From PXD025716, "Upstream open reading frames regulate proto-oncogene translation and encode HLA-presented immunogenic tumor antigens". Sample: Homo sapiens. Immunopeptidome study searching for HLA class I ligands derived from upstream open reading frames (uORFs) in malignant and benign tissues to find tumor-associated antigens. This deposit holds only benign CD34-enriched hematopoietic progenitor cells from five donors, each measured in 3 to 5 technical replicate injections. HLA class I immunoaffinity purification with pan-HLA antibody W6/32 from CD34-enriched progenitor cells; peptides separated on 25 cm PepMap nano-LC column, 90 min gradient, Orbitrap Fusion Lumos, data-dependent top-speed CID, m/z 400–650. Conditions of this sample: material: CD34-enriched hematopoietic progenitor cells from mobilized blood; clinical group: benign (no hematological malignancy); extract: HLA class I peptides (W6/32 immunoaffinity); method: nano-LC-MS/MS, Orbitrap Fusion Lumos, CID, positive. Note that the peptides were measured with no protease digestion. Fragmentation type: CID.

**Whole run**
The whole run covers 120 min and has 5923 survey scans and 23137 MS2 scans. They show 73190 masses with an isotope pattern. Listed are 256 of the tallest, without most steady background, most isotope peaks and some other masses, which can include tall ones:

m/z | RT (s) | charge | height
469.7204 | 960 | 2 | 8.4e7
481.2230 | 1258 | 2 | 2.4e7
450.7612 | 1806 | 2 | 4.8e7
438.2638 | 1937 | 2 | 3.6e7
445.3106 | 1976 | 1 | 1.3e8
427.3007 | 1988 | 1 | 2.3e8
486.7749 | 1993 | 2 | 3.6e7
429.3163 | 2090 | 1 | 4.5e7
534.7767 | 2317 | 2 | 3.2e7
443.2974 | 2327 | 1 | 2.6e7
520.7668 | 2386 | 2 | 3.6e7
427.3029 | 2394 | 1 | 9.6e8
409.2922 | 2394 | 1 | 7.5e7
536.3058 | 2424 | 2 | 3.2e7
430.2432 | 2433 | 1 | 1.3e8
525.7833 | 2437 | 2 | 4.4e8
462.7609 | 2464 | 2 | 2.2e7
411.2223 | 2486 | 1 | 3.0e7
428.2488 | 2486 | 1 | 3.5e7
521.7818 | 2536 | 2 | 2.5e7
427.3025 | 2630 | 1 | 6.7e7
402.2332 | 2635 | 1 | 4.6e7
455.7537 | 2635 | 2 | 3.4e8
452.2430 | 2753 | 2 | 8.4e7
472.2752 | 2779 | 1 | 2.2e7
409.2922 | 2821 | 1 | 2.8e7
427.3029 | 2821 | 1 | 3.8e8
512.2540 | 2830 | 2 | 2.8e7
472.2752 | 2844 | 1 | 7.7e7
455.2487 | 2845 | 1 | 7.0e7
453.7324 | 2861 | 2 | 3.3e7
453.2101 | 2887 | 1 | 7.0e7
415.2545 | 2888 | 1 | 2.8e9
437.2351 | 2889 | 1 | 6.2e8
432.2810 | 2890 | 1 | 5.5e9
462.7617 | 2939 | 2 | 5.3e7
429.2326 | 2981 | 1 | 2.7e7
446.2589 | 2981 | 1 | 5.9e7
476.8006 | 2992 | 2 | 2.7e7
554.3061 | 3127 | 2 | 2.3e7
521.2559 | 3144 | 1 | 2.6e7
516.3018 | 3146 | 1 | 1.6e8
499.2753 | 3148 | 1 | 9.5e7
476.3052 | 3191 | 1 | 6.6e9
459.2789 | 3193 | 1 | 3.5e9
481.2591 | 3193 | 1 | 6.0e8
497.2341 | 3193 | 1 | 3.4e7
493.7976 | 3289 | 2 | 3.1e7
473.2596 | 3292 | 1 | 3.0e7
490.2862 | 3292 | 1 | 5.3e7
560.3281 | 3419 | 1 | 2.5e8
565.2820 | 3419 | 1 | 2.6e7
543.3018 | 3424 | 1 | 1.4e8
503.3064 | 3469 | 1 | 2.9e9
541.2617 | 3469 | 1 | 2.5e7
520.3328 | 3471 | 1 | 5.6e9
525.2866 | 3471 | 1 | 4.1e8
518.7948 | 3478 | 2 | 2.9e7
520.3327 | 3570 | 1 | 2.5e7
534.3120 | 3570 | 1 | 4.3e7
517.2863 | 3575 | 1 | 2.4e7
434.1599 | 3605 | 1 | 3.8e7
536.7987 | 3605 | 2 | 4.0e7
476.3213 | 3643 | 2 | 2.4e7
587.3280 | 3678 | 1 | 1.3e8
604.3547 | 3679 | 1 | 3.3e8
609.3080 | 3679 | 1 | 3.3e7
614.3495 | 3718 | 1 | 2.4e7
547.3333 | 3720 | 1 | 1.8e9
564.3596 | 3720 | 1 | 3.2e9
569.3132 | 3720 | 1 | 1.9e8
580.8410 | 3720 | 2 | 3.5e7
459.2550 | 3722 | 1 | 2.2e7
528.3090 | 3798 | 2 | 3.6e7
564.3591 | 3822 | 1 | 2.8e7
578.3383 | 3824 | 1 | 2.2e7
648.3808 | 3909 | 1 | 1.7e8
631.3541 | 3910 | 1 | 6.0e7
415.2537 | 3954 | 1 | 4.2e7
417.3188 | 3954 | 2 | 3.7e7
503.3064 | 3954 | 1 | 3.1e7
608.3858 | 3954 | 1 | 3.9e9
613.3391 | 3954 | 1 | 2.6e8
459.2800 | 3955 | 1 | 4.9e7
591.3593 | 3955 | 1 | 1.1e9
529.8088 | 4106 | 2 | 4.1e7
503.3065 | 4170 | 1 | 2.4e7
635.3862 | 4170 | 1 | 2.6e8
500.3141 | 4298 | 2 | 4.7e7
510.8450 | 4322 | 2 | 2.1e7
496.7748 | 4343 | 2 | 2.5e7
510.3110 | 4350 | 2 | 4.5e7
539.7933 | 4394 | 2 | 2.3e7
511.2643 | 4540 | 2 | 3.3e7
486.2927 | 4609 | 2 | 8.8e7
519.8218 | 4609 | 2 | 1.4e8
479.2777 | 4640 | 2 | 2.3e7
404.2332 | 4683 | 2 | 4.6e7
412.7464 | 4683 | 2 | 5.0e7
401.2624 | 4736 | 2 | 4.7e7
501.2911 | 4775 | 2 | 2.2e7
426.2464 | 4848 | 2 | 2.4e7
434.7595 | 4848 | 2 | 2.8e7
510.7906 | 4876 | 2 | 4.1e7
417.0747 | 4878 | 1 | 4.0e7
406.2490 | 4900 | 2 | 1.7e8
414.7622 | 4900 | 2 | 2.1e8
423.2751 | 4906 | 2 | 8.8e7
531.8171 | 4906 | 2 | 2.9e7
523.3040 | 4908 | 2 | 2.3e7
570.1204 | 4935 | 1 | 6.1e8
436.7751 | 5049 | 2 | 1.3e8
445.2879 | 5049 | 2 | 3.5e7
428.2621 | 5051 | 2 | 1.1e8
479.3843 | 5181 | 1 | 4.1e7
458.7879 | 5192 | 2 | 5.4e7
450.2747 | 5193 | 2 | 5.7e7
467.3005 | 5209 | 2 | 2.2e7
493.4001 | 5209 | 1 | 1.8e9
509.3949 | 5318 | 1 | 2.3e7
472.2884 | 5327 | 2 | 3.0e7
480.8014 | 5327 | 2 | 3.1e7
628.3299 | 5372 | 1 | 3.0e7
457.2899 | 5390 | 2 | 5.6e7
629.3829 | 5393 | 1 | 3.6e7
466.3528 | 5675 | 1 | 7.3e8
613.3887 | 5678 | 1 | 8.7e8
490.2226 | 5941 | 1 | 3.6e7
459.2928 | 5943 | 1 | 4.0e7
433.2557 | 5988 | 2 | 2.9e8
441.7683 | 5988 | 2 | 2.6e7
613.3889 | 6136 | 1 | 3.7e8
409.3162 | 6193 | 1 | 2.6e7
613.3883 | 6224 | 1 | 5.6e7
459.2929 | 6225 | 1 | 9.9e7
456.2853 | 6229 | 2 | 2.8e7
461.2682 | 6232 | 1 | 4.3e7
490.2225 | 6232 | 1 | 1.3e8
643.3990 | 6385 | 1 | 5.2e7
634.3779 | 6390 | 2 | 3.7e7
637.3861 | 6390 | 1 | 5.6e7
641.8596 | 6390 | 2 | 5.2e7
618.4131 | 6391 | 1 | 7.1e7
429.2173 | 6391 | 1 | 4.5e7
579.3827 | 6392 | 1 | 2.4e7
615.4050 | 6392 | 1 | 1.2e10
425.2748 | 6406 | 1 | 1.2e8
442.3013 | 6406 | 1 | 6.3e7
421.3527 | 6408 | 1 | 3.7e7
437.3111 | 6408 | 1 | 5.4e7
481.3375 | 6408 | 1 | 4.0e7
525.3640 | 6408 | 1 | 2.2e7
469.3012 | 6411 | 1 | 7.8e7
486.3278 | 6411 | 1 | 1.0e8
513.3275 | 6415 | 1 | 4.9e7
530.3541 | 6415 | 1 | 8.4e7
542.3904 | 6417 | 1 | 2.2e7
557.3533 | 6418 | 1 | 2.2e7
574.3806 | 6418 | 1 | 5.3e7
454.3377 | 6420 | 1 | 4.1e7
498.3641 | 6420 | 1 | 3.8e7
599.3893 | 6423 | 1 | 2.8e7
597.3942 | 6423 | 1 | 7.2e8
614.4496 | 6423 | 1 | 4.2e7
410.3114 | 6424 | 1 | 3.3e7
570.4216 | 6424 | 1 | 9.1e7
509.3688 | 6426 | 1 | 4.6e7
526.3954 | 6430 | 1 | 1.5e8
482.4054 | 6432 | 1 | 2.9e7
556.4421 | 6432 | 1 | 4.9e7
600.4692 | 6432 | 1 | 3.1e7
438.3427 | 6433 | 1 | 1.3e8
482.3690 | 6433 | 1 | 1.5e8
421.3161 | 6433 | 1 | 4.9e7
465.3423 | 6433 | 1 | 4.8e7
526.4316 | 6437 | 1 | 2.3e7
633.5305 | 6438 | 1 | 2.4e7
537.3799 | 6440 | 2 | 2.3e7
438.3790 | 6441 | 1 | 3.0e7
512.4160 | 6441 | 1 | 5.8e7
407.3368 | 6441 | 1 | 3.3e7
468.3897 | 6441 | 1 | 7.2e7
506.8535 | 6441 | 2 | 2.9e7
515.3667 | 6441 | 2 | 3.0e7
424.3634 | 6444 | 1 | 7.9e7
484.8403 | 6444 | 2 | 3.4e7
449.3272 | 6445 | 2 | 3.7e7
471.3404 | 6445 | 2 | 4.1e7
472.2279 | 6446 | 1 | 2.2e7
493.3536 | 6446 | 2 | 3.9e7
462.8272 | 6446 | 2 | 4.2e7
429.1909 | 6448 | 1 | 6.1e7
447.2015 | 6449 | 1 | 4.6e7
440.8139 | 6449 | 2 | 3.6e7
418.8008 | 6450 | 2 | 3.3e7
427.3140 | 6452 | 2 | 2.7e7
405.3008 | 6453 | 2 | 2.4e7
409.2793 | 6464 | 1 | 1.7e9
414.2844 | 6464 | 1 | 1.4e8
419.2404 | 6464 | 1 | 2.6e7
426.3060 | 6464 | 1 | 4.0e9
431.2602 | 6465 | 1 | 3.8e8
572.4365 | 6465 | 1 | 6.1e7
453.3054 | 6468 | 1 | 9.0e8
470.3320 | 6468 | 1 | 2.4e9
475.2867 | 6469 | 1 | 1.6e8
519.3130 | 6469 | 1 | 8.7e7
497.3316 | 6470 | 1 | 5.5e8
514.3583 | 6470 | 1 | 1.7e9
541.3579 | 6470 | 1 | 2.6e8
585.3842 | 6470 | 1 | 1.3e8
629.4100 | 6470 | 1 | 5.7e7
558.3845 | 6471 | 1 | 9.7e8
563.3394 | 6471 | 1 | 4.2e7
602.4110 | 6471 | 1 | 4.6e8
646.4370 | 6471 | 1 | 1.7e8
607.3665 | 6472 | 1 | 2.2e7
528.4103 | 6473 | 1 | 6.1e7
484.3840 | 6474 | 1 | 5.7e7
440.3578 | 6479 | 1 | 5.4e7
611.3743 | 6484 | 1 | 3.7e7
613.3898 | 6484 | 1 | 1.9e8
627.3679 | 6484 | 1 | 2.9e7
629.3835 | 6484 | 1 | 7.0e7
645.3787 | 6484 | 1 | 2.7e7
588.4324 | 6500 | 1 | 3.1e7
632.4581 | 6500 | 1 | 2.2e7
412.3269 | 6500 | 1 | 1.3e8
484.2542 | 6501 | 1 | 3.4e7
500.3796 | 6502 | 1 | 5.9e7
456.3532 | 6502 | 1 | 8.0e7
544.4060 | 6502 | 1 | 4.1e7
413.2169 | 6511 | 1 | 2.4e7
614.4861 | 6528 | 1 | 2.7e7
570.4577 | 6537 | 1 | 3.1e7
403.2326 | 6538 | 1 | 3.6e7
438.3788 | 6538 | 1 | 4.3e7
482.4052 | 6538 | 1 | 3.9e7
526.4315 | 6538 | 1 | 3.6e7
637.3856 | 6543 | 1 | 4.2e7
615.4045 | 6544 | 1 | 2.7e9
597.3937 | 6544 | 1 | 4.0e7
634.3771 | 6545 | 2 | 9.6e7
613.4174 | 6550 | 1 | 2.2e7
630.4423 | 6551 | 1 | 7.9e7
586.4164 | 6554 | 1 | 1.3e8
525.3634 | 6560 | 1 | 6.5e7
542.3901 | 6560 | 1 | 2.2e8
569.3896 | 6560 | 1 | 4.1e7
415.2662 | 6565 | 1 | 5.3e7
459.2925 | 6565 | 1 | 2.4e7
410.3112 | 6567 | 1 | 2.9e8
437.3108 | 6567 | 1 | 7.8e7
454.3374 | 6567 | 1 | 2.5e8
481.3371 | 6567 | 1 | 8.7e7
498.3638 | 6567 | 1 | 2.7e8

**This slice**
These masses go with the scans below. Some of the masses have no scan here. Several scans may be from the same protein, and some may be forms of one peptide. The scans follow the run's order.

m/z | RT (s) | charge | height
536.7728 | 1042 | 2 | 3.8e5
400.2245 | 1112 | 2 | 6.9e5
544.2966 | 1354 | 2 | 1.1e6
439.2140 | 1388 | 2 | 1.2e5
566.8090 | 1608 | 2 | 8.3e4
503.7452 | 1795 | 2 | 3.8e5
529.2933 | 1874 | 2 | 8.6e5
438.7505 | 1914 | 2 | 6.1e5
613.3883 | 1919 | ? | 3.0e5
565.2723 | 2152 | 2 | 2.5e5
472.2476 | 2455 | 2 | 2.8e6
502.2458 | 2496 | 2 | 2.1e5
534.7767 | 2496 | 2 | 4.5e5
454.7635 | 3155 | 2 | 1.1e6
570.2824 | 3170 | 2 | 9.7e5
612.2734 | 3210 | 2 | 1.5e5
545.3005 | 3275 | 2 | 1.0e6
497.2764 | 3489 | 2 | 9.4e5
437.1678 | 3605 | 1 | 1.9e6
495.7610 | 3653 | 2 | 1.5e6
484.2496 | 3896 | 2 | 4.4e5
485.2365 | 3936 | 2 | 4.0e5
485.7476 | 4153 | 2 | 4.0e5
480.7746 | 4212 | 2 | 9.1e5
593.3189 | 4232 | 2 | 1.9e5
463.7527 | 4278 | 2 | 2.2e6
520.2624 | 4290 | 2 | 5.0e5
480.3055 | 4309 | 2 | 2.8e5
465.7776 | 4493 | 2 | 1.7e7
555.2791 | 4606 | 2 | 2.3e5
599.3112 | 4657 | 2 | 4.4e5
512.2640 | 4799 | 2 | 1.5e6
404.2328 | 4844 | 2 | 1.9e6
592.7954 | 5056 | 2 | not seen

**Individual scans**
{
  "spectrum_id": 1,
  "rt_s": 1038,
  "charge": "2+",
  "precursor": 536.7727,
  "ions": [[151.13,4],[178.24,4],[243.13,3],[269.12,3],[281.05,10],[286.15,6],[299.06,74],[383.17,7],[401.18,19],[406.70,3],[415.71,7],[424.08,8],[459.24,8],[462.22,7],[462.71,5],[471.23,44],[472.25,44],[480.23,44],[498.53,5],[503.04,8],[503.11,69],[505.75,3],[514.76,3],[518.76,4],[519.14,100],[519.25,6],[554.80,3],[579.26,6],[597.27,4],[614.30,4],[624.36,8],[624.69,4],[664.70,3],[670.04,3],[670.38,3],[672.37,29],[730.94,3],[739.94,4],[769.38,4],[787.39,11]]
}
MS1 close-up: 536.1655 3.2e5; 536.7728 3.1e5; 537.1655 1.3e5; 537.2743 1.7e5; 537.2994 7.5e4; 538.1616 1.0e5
Annotated peaks:
459.24 y4
672.37 y6
787.39 y7
472.25 y8²⁺
286.15 b2
401.18 b3
614.30 b5
406.70 b7²⁺
471.23 b8²⁺
243.13 y2-H2O
769.38 y7-H2O
269.12 b2-NH3
383.17 b3-H2O
597.27 b5-NH3
462.22 b8-H2O²⁺
462.71 b8-NH3²⁺
Call: ERDGRPTEL [confident]

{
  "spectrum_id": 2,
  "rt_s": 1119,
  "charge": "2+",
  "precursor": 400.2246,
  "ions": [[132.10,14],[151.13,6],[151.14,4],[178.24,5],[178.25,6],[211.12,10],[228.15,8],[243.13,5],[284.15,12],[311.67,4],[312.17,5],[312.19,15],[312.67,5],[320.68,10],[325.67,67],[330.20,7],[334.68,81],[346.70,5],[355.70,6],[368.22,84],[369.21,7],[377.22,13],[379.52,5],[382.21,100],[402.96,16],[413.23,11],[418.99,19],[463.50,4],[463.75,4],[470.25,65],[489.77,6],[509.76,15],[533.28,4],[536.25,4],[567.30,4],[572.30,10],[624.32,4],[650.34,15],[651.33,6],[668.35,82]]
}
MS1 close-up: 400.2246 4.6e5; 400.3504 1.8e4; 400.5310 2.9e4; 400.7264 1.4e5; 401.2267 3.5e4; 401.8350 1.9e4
Annotated peaks:
132.10 y1
330.20 y3
572.30 y7
228.15 b2
413.23 b5
470.25 b6
567.30 b7
284.15 b7²⁺
668.35 b8
334.68 b8²⁺
312.19 y3-H2O
369.21 y4-H2O
355.70 y8-H2O²⁺
211.12 b2-NH3
650.34 b8-H2O
325.67 b8-H2O²⁺
Call: ARAGGGPTL [confident]

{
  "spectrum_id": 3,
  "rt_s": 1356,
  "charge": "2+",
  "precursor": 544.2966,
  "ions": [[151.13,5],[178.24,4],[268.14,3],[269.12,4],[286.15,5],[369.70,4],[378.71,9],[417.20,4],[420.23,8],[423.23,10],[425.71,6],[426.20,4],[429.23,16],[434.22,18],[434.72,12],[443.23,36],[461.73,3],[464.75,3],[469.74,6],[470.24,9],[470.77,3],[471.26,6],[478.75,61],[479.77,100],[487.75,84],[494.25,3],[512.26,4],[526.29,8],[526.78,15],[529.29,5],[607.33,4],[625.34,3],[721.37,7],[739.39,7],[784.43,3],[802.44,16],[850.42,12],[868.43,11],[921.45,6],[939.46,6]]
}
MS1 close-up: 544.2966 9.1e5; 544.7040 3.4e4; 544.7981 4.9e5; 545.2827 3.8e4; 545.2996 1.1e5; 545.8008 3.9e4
Annotated peaks:
802.44 y7
479.77 y8²⁺
286.15 b2
529.29 b4
378.71 b6²⁺
443.23 b7²⁺
478.75 b8²⁺
784.43 y7-H2O
470.77 y8-H2O²⁺
471.26 y8-NH3²⁺
268.14 b2-H2O
269.12 b2-NH3
512.26 b4-NH3
625.34 b5-NH3
739.39 b6-NH3
369.70 b6-H2O²⁺
868.43 b7-NH3
434.22 b7-H2O²⁺
434.72 b7-NH3²⁺
939.46 b8-NH3
469.74 b8-H2O²⁺
470.24 b8-NH3²⁺
Call: ERSRLNEAL [confident]

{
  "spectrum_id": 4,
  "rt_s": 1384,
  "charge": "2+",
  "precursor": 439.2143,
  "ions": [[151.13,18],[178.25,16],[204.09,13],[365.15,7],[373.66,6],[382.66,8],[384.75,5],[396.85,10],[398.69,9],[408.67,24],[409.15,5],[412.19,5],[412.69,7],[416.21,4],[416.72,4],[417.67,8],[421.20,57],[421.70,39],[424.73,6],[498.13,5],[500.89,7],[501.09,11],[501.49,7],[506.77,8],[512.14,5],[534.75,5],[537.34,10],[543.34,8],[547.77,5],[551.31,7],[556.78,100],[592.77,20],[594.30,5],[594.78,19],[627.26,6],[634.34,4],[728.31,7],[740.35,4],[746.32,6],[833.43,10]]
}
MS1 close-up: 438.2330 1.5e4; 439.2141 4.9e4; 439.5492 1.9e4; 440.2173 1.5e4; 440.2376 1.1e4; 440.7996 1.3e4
Annotated peaks:
746.32 b7
373.66 b7²⁺
728.31 b7-H2O
365.15 b7-NH3²⁺
Call: ERMGANSL [possible]

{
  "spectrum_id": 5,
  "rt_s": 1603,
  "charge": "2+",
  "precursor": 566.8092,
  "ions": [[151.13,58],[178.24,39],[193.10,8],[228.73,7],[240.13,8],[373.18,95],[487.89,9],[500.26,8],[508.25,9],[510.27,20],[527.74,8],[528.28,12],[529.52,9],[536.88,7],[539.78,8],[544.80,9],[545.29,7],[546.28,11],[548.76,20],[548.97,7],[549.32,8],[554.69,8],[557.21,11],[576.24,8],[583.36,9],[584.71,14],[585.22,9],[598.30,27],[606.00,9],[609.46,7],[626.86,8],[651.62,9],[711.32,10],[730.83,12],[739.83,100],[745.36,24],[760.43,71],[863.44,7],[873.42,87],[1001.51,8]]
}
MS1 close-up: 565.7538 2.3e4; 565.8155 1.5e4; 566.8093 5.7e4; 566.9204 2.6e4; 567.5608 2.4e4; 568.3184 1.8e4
Annotated peaks:
760.43 y6
373.18 b3
598.30 b5
745.36 b6
873.42 b7
1001.51 b8
Call: TRDPQFQKL [confident]

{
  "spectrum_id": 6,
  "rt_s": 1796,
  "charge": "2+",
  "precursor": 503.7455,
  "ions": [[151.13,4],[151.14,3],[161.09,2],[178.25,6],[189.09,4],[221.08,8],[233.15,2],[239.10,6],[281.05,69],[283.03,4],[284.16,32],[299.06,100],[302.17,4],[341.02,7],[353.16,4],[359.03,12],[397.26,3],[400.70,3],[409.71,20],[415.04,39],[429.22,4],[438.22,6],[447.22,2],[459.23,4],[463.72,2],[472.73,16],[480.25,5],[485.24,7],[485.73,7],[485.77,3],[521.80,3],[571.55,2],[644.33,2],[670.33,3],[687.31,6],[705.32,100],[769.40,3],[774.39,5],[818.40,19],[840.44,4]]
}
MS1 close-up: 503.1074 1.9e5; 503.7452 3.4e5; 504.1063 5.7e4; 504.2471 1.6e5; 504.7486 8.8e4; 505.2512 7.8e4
Annotated peaks:
705.32 y6
353.16 y6²⁺
818.40 y7
409.71 y7²⁺
189.09 b2
302.17 b3
687.31 y6-H2O
400.70 y7-H2O²⁺
284.16 b3-H2O
161.09 a2
Call: TSLPTSHTY [probable]

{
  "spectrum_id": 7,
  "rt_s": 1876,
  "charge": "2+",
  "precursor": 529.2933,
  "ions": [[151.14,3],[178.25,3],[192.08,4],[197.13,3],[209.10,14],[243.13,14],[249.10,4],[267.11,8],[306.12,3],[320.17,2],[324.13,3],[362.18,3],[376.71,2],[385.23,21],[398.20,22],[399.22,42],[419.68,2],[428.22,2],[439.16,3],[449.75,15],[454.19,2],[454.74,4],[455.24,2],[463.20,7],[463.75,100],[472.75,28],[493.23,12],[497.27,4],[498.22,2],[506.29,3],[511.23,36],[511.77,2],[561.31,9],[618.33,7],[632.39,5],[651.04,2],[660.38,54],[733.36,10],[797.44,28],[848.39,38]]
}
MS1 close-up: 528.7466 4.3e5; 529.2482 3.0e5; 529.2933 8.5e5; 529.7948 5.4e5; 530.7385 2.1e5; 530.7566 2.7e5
Annotated peaks:
398.20 y3
497.27 y4
320.17 b2
561.31 b4
660.38 b5
797.44 b6
399.22 b6²⁺
463.75 b7²⁺
243.13 y2-H2O
454.74 b7-H2O²⁺
455.24 b7-NH3²⁺
632.39 a5
249.10 internal HE-H2O
267.11 internal HE
Call: YRQLVHEL [confident]
Another precursor seems to contribute: AHDDGRWSL [z=2] - b2 209.10, b3 324.13, b4 439.16, y5 618.33, y6 733.36, y7 848.39

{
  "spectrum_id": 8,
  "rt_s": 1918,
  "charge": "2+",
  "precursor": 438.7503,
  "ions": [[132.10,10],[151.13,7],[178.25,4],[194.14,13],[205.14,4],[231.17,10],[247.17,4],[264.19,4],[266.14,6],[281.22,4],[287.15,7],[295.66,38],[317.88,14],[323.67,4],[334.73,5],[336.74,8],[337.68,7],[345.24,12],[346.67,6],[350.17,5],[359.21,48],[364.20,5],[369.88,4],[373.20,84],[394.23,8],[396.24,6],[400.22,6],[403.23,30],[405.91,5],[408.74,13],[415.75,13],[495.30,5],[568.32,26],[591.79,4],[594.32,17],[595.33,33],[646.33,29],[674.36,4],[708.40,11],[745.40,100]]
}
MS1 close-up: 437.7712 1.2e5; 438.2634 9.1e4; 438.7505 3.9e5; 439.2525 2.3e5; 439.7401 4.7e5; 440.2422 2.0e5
Annotated peaks:
132.10 y1
231.17 y2
708.40 y6
403.23 y7²⁺
396.24 b4
646.33 b6
323.67 b6²⁺
745.40 b7
373.20 b7²⁺
364.20 b7-H2O²⁺
350.17 internal SYV
674.36 internal PARSYV
Call: APARSYVL [confident]

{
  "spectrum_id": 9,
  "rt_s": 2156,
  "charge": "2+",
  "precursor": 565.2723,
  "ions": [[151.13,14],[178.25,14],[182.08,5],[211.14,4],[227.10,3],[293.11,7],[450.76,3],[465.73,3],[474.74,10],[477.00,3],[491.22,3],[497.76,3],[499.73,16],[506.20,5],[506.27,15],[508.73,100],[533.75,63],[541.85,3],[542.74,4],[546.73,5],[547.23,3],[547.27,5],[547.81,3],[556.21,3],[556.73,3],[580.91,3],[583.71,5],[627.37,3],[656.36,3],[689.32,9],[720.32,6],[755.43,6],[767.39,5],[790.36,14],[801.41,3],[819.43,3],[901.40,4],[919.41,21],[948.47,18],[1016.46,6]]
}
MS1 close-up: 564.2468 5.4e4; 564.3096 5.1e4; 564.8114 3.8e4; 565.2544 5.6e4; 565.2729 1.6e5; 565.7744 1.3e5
Annotated peaks:
182.08 y1
689.32 y5
790.36 y6
919.41 y7
1016.46 y8
508.73 y8²⁺
211.14 b2
656.36 b6
819.43 b7
948.47 b8
474.74 b8²⁺
293.11 y2-H2O
901.40 y7-H2O
499.73 y8-H2O²⁺
801.41 b7-H2O
465.73 b8-H2O²⁺
227.10 internal PE
Call: LPETSKYEY [confident]

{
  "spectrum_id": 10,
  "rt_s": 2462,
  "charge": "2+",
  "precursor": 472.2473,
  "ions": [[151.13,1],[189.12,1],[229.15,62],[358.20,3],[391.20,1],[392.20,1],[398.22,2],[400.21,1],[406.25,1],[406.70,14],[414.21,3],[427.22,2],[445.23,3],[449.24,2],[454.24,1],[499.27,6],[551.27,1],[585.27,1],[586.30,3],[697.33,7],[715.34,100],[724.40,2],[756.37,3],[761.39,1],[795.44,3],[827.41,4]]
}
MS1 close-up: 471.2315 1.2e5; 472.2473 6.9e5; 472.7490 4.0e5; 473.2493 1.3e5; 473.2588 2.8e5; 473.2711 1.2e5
Annotated peaks:
229.15 y2
358.20 y3
445.23 y4
499.27 b4
586.30 b5
715.34 b6
406.70 b7²⁺
427.22 y4-H2O
697.33 b6-H2O
449.24 internal YVVS
Call: HYVVSEPL [confident]

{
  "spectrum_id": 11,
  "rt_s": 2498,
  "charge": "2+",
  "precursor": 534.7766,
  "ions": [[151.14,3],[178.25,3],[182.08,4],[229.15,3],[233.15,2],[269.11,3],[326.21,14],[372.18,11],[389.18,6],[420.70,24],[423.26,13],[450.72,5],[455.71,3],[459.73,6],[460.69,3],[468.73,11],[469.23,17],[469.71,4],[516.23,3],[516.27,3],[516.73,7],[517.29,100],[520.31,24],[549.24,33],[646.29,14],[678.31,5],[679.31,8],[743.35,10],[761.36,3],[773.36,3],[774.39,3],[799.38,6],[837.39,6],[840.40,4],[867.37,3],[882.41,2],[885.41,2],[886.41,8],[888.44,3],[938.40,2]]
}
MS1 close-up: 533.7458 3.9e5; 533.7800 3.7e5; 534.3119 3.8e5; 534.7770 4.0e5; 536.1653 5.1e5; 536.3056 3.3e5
Annotated peaks:
229.15 y2
326.21 y3
423.26 y4
520.31 y5
549.24 b4
646.29 b5
743.35 b6
372.18 b6²⁺
840.40 b7
420.70 b7²⁺
469.23 b8²⁺
Call: NRDYPPPPL [confident]

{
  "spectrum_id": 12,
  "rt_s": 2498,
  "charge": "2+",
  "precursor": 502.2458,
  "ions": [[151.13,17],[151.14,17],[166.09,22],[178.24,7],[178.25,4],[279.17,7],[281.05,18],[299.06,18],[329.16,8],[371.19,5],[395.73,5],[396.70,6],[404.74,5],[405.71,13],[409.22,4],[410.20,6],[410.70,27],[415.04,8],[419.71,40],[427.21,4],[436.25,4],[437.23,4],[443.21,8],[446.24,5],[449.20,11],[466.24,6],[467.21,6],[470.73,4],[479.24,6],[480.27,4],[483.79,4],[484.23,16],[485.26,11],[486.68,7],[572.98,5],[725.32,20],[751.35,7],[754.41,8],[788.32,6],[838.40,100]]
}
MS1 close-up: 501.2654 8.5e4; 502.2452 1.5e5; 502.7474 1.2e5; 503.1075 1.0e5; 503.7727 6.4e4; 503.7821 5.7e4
Annotated peaks:
166.09 y1
279.17 y2
409.22 b4
466.24 b5
725.32 b8
838.40 b9
419.71 b9²⁺
410.70 b9-H2O²⁺
Call: TAHVGSGDLF [probable]

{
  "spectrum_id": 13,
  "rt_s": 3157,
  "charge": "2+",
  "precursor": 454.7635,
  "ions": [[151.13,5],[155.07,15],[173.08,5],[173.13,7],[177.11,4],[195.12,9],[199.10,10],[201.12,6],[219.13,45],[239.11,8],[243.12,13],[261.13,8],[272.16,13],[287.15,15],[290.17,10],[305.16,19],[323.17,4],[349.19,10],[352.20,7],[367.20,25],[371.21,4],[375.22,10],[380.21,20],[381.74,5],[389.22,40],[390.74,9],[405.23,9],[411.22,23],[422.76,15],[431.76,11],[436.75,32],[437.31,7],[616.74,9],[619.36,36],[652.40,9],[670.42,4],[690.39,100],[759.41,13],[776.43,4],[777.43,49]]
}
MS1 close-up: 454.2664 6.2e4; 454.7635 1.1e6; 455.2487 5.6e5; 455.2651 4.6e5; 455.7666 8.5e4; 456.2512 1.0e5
Annotated peaks:
219.13 y2
290.17 y3
670.42 y7
239.11 b2
352.20 b3
619.36 b6
690.39 b7
777.43 b8
389.22 b8²⁺
201.12 y2-H2O
272.16 y3-H2O
652.40 y7-H2O
759.41 b8-H2O
380.21 b8-H2O²⁺
Call: THLGPLASL [confident]

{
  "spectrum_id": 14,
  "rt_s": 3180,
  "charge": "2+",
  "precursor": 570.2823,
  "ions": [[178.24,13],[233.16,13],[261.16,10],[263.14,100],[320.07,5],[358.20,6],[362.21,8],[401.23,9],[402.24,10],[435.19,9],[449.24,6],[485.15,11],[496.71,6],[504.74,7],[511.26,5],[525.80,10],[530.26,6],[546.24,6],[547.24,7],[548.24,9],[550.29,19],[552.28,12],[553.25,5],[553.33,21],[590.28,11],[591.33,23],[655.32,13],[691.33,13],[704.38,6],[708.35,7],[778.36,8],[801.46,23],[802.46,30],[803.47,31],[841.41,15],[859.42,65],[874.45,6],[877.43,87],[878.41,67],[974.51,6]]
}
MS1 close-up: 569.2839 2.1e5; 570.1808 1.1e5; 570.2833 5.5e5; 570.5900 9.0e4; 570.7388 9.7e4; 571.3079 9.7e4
Annotated peaks:
263.14 y2
362.21 y3
449.24 y4
550.29 y5
708.35 y7
590.28 b7
691.33 b8
778.36 b9
877.43 b10
859.42 b10-H2O
Call: SAATTSATSVPF [probable]

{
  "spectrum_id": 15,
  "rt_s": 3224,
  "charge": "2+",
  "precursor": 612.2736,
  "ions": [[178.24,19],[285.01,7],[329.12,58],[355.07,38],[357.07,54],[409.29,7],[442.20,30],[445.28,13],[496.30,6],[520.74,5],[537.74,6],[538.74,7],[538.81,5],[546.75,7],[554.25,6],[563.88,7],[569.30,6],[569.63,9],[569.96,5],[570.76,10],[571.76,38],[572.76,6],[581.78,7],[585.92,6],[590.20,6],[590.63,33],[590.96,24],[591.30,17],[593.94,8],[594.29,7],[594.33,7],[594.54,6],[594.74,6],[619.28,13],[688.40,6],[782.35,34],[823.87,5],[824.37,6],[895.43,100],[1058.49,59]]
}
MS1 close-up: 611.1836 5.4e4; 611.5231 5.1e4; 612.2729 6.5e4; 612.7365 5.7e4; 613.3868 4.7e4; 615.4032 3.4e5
Annotated peaks:
329.12 y2
442.20 y3
619.28 b5
782.35 b6
895.43 b7
1058.49 b8
520.74 b8-H2O²⁺
Call: RFDEAYIYM[+15.9949] [confident]

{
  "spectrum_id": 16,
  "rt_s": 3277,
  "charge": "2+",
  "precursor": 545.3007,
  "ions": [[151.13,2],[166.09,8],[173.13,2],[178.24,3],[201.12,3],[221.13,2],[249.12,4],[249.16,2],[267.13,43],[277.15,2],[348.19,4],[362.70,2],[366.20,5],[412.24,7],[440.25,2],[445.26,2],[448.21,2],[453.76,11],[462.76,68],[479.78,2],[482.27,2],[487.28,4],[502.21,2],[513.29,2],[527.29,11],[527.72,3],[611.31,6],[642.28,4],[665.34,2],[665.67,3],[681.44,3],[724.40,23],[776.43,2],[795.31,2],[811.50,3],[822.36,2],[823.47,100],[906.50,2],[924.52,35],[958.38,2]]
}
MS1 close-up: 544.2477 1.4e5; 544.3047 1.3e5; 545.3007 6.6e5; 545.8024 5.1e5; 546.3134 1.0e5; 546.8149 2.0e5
Annotated peaks:
166.09 y1
267.13 y2
366.20 y3
482.27 b4
611.31 b5
724.40 b6
362.70 b6²⁺
823.47 b7
412.24 b7²⁺
924.52 b8
462.76 b8²⁺
249.12 y2-H2O
348.19 y3-H2O
906.50 b8-H2O
453.76 b8-H2O²⁺
173.13 internal VT-CO
201.12 internal VT
Call: RPVEEIVTF [confident]

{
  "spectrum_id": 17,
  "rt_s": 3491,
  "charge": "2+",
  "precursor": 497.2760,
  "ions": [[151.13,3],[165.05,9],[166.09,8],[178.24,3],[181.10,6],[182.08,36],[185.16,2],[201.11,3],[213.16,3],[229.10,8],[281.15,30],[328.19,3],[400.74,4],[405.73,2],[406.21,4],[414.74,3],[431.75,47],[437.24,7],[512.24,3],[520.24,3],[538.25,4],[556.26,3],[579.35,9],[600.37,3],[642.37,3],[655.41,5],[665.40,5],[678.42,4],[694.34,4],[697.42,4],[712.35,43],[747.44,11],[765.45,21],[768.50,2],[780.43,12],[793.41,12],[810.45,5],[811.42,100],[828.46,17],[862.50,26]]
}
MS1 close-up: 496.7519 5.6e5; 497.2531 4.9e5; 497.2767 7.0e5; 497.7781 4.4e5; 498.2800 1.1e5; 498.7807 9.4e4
Annotated peaks:
166.09 y1
579.35 y5
678.42 y6
765.45 y7
862.50 y8
431.75 y8²⁺
229.10 b2
642.37 b6
828.46 b8
414.74 b8²⁺
747.44 y7-H2O
810.45 b8-H2O
405.73 b8-H2O²⁺
201.11 a2
Call: MPSVKVSVF [confident]
Another precursor seems to contribute: EPESLGVVY [z=2] - y1 182.08, y2 281.15, y4 437.24, b5 556.26, b7 712.35, b8 811.42

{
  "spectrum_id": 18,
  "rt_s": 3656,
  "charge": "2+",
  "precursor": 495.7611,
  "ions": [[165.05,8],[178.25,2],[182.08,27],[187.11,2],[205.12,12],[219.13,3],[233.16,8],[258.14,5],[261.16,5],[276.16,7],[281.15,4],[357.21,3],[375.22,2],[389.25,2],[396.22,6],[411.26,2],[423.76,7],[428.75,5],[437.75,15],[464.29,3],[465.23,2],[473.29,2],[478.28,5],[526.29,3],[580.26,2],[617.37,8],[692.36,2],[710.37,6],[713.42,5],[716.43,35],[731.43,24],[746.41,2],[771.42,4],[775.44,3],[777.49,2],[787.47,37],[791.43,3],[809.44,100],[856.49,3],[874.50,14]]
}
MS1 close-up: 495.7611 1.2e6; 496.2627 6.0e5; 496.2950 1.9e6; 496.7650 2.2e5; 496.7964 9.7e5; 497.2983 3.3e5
Annotated peaks:
182.08 y1
281.15 y2
465.23 y4
580.26 y5
411.26 b4
526.29 b5
710.37 b7
809.44 b8
692.36 b7-H2O
791.43 b8-H2O
Call: TPLVDPSVY [confident]
Another precursor seems to contribute: FLKDLVASV [z=2] - y2 205.12, b2 261.16, y3 276.16, y4 375.22, b3 389.25, b5 617.37, b6 716.43, y7 731.43, b7 787.47, b8 874.50

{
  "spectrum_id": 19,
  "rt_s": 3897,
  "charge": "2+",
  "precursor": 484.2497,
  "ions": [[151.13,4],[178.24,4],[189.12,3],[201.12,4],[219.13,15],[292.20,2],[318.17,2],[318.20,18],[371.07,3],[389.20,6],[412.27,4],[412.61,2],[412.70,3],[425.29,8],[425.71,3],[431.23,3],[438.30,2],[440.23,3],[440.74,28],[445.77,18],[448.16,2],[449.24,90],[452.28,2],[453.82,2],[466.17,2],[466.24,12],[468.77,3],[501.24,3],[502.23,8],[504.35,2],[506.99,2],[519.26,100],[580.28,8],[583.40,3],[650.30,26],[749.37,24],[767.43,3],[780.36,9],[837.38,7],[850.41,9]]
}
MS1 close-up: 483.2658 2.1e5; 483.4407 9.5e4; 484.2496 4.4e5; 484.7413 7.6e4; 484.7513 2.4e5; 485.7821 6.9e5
Annotated peaks:
219.13 y2
318.20 y3
449.24 y4
519.26 b5
650.30 b6
749.37 b7
850.41 b8
201.12 y2-H2O
431.23 y4-H2O
501.24 b5-H2O
502.23 b5-NH3
Call: FGTNVMVTV [confident]
Another precursor seems to contribute: FM[+15.9949]ATIAEGL [z=2] - y2 189.12, y3 318.17, y4 389.20, b5 580.28, b7 780.36, b8 837.38

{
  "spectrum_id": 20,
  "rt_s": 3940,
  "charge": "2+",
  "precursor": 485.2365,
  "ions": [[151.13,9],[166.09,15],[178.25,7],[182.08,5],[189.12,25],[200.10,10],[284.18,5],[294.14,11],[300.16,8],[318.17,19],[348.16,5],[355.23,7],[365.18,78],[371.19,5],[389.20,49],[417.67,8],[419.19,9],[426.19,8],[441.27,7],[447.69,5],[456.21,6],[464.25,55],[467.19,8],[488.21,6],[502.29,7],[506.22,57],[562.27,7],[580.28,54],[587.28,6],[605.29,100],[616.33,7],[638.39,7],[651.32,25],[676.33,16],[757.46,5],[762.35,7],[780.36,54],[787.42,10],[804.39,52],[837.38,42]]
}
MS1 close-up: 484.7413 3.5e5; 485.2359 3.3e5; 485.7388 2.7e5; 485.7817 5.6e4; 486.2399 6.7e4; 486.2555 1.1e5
Annotated peaks:
166.09 y1
294.14 y2
365.18 y3
464.25 y4
506.22 b5
605.29 b6
676.33 b7
804.39 b8
348.16 y3-NH3
488.21 b5-H2O
587.28 b6-H2O
200.10 internal AQ
Call: FGSDVVAQF [confident]
Another precursor seems to contribute: FM[+15.9949]ATIAEGL [z=2] - y2 189.12, y3 318.17, y4 389.20, b4 467.19, y5 502.29, b5 580.28, b6 651.32, b7 780.36, b8 837.38

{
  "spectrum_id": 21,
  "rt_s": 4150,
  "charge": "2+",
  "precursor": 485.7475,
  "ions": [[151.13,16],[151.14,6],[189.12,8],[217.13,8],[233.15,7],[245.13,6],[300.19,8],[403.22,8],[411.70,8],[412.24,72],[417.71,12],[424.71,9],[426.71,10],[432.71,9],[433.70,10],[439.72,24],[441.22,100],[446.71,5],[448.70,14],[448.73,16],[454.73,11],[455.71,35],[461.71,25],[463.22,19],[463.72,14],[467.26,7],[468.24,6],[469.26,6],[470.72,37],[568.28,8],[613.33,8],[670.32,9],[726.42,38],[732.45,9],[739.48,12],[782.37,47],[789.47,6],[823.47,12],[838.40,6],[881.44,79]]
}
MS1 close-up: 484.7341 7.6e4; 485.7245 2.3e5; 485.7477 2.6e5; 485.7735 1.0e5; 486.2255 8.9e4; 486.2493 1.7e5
Annotated peaks:
189.12 y2
403.22 y4
568.28 b5
782.37 b7
881.44 b8
Call: YLFGSDVVA [probable]

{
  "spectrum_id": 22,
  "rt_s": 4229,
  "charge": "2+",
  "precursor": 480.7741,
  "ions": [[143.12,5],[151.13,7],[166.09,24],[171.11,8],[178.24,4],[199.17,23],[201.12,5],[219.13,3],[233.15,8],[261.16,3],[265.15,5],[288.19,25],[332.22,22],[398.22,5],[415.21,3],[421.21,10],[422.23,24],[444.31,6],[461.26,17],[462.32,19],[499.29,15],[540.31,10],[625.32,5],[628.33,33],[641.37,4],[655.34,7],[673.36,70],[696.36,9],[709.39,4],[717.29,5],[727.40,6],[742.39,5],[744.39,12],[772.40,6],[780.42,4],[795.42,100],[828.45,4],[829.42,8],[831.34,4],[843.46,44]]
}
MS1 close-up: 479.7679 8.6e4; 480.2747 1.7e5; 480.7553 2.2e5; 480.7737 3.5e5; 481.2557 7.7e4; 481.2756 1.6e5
Annotated peaks:
288.19 y3
261.16 b2
673.36 b6
744.39 b7
843.46 b8
655.34 b6-H2O
Call: FLPESVAVV [confident]
Another precursor seems to contribute: ALSNLEVTL [z=2] - y2 233.15, y3 332.22, y4 461.26, b5 499.29, b6 628.33, b7 727.40, b8 828.45

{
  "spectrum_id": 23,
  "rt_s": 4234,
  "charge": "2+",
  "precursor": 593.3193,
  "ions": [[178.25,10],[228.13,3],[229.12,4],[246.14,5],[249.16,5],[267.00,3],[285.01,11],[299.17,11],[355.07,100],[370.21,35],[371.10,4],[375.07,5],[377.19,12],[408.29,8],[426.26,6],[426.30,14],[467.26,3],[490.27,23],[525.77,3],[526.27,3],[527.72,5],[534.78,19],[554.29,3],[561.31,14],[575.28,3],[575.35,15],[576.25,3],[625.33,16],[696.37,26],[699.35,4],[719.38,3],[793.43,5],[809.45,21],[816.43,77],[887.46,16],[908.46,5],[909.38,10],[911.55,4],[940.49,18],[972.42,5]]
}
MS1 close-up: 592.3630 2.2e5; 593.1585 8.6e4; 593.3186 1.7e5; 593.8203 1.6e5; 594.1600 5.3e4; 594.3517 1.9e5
Annotated peaks:
246.14 y2
377.19 y3
490.27 y4
561.31 y5
719.38 y7
816.43 y8
887.46 y9
299.17 b3
370.21 b4
467.26 b5
554.29 b6
625.33 b7
696.37 b8
809.45 b9
940.49 b10
228.13 y2-H2O
229.12 y2-NH3
Call: GLQAPSAALMQV [confident]

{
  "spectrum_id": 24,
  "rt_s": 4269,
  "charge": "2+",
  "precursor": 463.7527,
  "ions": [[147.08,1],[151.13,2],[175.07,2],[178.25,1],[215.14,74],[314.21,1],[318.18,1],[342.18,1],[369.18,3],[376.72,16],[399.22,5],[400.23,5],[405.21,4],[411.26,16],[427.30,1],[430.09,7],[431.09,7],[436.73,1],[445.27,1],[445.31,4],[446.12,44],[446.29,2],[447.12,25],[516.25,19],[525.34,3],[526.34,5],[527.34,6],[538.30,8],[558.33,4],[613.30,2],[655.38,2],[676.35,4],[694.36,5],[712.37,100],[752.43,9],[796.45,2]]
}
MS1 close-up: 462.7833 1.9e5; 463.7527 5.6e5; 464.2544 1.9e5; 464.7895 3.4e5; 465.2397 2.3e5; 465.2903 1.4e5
Annotated peaks:
215.14 y2
314.21 y3
411.26 y4
558.33 y5
655.38 y6
752.43 y7
175.07 b2
369.18 b4
516.25 b5
613.30 b6
712.37 b7
694.36 b7-H2O
147.08 a2
342.18 internal PPF
538.30 internal PPFPV
Call: SSPPFPVPV [confident]

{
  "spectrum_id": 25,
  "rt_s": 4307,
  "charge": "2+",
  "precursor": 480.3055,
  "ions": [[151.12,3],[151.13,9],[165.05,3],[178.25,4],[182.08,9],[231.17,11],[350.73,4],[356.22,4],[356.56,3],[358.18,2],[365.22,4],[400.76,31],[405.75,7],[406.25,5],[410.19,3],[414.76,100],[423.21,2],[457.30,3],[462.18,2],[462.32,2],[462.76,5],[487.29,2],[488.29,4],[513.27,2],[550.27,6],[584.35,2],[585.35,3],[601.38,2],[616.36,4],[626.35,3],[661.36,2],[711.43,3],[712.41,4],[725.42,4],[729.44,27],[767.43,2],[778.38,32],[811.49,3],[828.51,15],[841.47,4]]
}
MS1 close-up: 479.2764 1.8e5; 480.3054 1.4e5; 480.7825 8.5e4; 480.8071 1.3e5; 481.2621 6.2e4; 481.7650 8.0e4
Annotated peaks:
231.17 y2
616.36 b5
729.44 b6
365.22 b6²⁺
828.51 b7
414.76 b7²⁺
711.43 b6-H2O
712.41 b6-NH3
356.22 b6-H2O²⁺
811.49 b7-NH3
405.75 b7-H2O²⁺
406.25 b7-NH3²⁺
Call: QRLFALVL [probable]

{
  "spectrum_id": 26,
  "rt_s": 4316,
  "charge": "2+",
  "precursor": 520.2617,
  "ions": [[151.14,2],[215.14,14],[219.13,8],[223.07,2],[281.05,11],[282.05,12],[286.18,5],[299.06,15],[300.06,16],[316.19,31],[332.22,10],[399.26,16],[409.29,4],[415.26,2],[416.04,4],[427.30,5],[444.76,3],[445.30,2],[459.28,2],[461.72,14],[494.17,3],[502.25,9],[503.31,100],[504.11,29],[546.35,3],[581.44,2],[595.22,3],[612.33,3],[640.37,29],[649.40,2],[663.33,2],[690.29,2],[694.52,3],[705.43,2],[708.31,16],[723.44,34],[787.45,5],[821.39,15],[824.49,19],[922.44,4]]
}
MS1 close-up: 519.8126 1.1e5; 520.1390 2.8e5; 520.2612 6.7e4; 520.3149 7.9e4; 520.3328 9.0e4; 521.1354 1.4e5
Annotated peaks:
219.13 y2
332.22 y3
445.30 y4
546.35 y5
494.17 b4
595.22 b5
708.31 b6
821.39 b7
922.44 b8
690.29 b6-H2O
Call: SM[+15.9949]MQTLLTV [possible]; alternatively SMM[+15.9949]QTLLTV [possible]

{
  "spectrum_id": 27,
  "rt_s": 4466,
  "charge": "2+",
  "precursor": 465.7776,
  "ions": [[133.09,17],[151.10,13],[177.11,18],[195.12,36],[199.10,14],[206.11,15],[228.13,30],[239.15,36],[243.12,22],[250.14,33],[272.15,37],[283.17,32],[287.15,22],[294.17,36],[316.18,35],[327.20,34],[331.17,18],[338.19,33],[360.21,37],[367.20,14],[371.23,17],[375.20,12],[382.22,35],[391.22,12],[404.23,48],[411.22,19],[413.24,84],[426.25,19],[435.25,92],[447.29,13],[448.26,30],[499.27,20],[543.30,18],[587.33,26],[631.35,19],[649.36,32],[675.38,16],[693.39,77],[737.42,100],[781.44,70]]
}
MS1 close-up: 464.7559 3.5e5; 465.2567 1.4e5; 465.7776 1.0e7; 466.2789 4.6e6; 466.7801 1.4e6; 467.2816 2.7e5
Annotated peaks: none
Call: no reliable match

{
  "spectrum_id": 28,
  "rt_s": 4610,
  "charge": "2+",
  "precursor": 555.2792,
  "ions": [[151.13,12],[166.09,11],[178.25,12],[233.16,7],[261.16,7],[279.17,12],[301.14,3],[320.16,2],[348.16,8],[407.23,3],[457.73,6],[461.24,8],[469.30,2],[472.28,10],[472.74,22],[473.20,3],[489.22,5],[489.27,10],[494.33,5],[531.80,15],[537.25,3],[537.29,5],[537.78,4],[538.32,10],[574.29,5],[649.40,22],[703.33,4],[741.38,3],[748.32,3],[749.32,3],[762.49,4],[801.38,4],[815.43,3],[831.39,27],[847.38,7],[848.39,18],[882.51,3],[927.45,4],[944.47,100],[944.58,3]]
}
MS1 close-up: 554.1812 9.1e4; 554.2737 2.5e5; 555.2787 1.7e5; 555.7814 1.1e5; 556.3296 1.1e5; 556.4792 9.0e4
Annotated peaks:
166.09 y1
279.17 y2
407.23 y3
574.29 b5
703.33 b6
831.39 b7
944.47 b8
261.16 y2-H2O
927.45 b8-NH3
Call: VPFTEEQLF [confident]

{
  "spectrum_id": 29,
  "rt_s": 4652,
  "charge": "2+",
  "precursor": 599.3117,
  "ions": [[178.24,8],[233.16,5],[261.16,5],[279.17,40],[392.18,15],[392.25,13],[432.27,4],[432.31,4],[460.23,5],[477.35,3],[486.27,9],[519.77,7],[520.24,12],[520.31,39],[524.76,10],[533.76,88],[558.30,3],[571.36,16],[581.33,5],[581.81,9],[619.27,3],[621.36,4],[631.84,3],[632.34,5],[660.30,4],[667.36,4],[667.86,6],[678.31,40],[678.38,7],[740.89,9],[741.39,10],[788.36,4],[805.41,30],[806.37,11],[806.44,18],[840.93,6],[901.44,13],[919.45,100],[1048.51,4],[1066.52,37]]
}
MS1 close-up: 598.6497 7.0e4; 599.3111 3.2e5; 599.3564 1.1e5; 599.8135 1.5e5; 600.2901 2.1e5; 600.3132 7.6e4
Annotated peaks:
279.17 y2
392.25 y3
520.31 y4
621.36 y5
678.38 y6
806.44 y7
392.18 b3
520.24 b4
678.31 b6
806.37 b7
919.45 b8
1066.52 b9
261.16 y2-H2O
660.30 b6-H2O
788.36 b7-H2O
901.44 b8-H2O
1048.51 b9-H2O
Call: YLDQGTQIFL [confident]

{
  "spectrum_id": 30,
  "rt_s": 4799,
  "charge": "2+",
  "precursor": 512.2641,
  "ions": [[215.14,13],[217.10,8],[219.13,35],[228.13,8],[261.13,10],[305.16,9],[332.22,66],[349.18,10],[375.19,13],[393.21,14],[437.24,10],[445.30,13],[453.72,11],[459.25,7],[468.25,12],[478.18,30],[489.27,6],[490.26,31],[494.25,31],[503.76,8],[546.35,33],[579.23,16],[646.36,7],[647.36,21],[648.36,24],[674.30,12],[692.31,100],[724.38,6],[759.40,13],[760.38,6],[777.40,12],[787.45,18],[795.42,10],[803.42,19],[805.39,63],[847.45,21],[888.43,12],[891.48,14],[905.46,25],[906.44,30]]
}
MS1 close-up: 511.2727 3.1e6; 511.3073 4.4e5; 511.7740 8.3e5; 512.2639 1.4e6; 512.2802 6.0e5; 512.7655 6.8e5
Annotated peaks:
219.13 y2
332.22 y3
445.30 y4
546.35 y5
478.18 b4
579.23 b5
692.31 b6
805.39 b7
906.44 b8
674.30 b6-H2O
888.43 b8-H2O
777.40 a7
215.14 internal TL
Call: SMMQTLLTV [confident]

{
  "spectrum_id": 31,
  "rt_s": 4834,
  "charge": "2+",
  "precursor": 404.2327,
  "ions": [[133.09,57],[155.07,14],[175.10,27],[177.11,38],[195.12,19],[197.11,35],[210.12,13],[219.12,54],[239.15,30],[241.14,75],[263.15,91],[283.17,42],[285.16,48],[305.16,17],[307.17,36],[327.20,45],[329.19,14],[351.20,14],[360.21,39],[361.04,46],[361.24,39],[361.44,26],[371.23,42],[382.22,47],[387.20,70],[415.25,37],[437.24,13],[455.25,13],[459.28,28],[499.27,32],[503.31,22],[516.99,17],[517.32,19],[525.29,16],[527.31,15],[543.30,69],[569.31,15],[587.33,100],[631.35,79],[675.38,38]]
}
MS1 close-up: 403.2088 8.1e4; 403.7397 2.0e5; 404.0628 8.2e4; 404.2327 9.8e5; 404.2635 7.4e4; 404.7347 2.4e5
Annotated peaks: none
Call: no reliable match

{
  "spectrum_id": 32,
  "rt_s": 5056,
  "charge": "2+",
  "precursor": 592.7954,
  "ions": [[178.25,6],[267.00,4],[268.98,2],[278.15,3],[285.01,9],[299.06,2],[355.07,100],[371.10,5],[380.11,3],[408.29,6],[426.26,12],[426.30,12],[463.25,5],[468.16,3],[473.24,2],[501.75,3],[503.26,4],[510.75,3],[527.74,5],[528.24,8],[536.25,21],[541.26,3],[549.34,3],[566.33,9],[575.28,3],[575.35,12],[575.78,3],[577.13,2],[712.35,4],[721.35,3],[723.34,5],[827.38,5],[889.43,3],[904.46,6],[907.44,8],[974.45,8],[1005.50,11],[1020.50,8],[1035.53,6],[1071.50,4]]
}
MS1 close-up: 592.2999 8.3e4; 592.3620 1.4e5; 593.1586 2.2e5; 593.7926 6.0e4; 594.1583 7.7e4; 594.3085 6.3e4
Annotated peaks:
278.15 y2
712.35 y5
827.38 y6
974.45 y7
1071.50 y8
536.25 y8²⁺
473.24 b4
721.35 b6
907.44 b7
1035.53 b8
527.74 y8-NH3²⁺
889.43 b7-H2O
Call: LPFDFTWKM [confident]

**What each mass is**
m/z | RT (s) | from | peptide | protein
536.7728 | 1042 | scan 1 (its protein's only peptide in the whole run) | ERDGRPTEL | LMAN2L (rests on one peptide)
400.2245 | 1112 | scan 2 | ARAGGGPTL | MBOAT7
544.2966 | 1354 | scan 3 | ERSRLNEAL | PDE4DIP
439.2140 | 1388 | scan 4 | ERMGANSL (uncertain) | HNRNPM, if the peptide is right
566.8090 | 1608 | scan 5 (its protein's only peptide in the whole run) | TRDPQFQKL | GPI (rests on one peptide)
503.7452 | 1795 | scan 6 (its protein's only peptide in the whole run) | TSLPTSHTY | CRBN (rests on one peptide)
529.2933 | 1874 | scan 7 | YRQLVHEL | PSME1
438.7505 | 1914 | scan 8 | APARSYVL | MBOAT7
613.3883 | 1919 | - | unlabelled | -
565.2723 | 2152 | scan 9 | LPETSKYEY | TRIM37
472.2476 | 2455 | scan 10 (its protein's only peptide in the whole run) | HYVVSEPL | DNASE1 (rests on one peptide)
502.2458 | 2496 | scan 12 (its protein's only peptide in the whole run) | TAHVGSGDLF | CDC42SE2 (rests on one peptide)
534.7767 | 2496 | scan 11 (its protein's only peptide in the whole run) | NRDYPPPPL | RBM6 (rests on one peptide)
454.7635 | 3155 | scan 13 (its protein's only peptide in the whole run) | THLGPLASL | LRRC61 (rests on one peptide)
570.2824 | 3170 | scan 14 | SAATTSATSVPF | MBNL1
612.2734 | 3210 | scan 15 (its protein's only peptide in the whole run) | RFDEAYIYM[+15.9949] | TTC19 (rests on one peptide)
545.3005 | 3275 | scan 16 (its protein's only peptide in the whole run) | RPVEEIVTF | MPI (rests on one peptide)
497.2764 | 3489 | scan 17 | MPSVKVSVF | DDX39A
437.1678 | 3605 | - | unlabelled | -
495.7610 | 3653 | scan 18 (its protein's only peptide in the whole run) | TPLVDPSVY | FUBP3 (rests on one peptide)
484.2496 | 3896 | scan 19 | FGTNVMVTV | HM13
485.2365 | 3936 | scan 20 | FGSDVVAQF | PPP4C
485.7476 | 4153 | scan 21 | YLFGSDVVA | PPP4C
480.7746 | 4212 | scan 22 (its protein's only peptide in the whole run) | FLPESVAVV | SLC9A8 (rests on one peptide)
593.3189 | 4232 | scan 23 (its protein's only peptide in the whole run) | GLQAPSAALMQV | FKBP15 (rests on one peptide)
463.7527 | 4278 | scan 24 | SSPPFPVPV | ADAM8
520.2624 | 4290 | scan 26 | SM[+15.9949]MQTLLTV (site uncertain) | MAGED2
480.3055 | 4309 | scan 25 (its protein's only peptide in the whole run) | QRLFALVL | DDX47 (or a close relative) (rests on one peptide)
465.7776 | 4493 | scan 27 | likely a PEG-type polymer or detergent, in a series 44.026 Da apart in neutral mass | -
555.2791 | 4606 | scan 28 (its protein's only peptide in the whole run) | VPFTEEQLF | RBM45 (rests on one peptide)
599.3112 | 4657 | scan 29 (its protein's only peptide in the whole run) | YLDQGTQIFL | METTL9 (rests on one peptide)
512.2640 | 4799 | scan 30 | SMMQTLLTV | MAGED2
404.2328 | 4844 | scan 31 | unlabelled | -
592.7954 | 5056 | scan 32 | LPFDFTWKM | HNRNPM

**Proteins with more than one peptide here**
- Scans 2 and 8: 2 peptides of Membrane-bound acylglycerophosphatidylinositol O-acyltransferase MBOAT7 (MBOAT7, Q96N66). These scans cover residues 270-278 and 336-343 of its 472 residues.
- Scans 20 and 21: 2 peptides of Serine/threonine-protein phosphatase 4 catalytic subunit (PPP4C, P60510). These scans cover residues 215-225 of its 307 residues.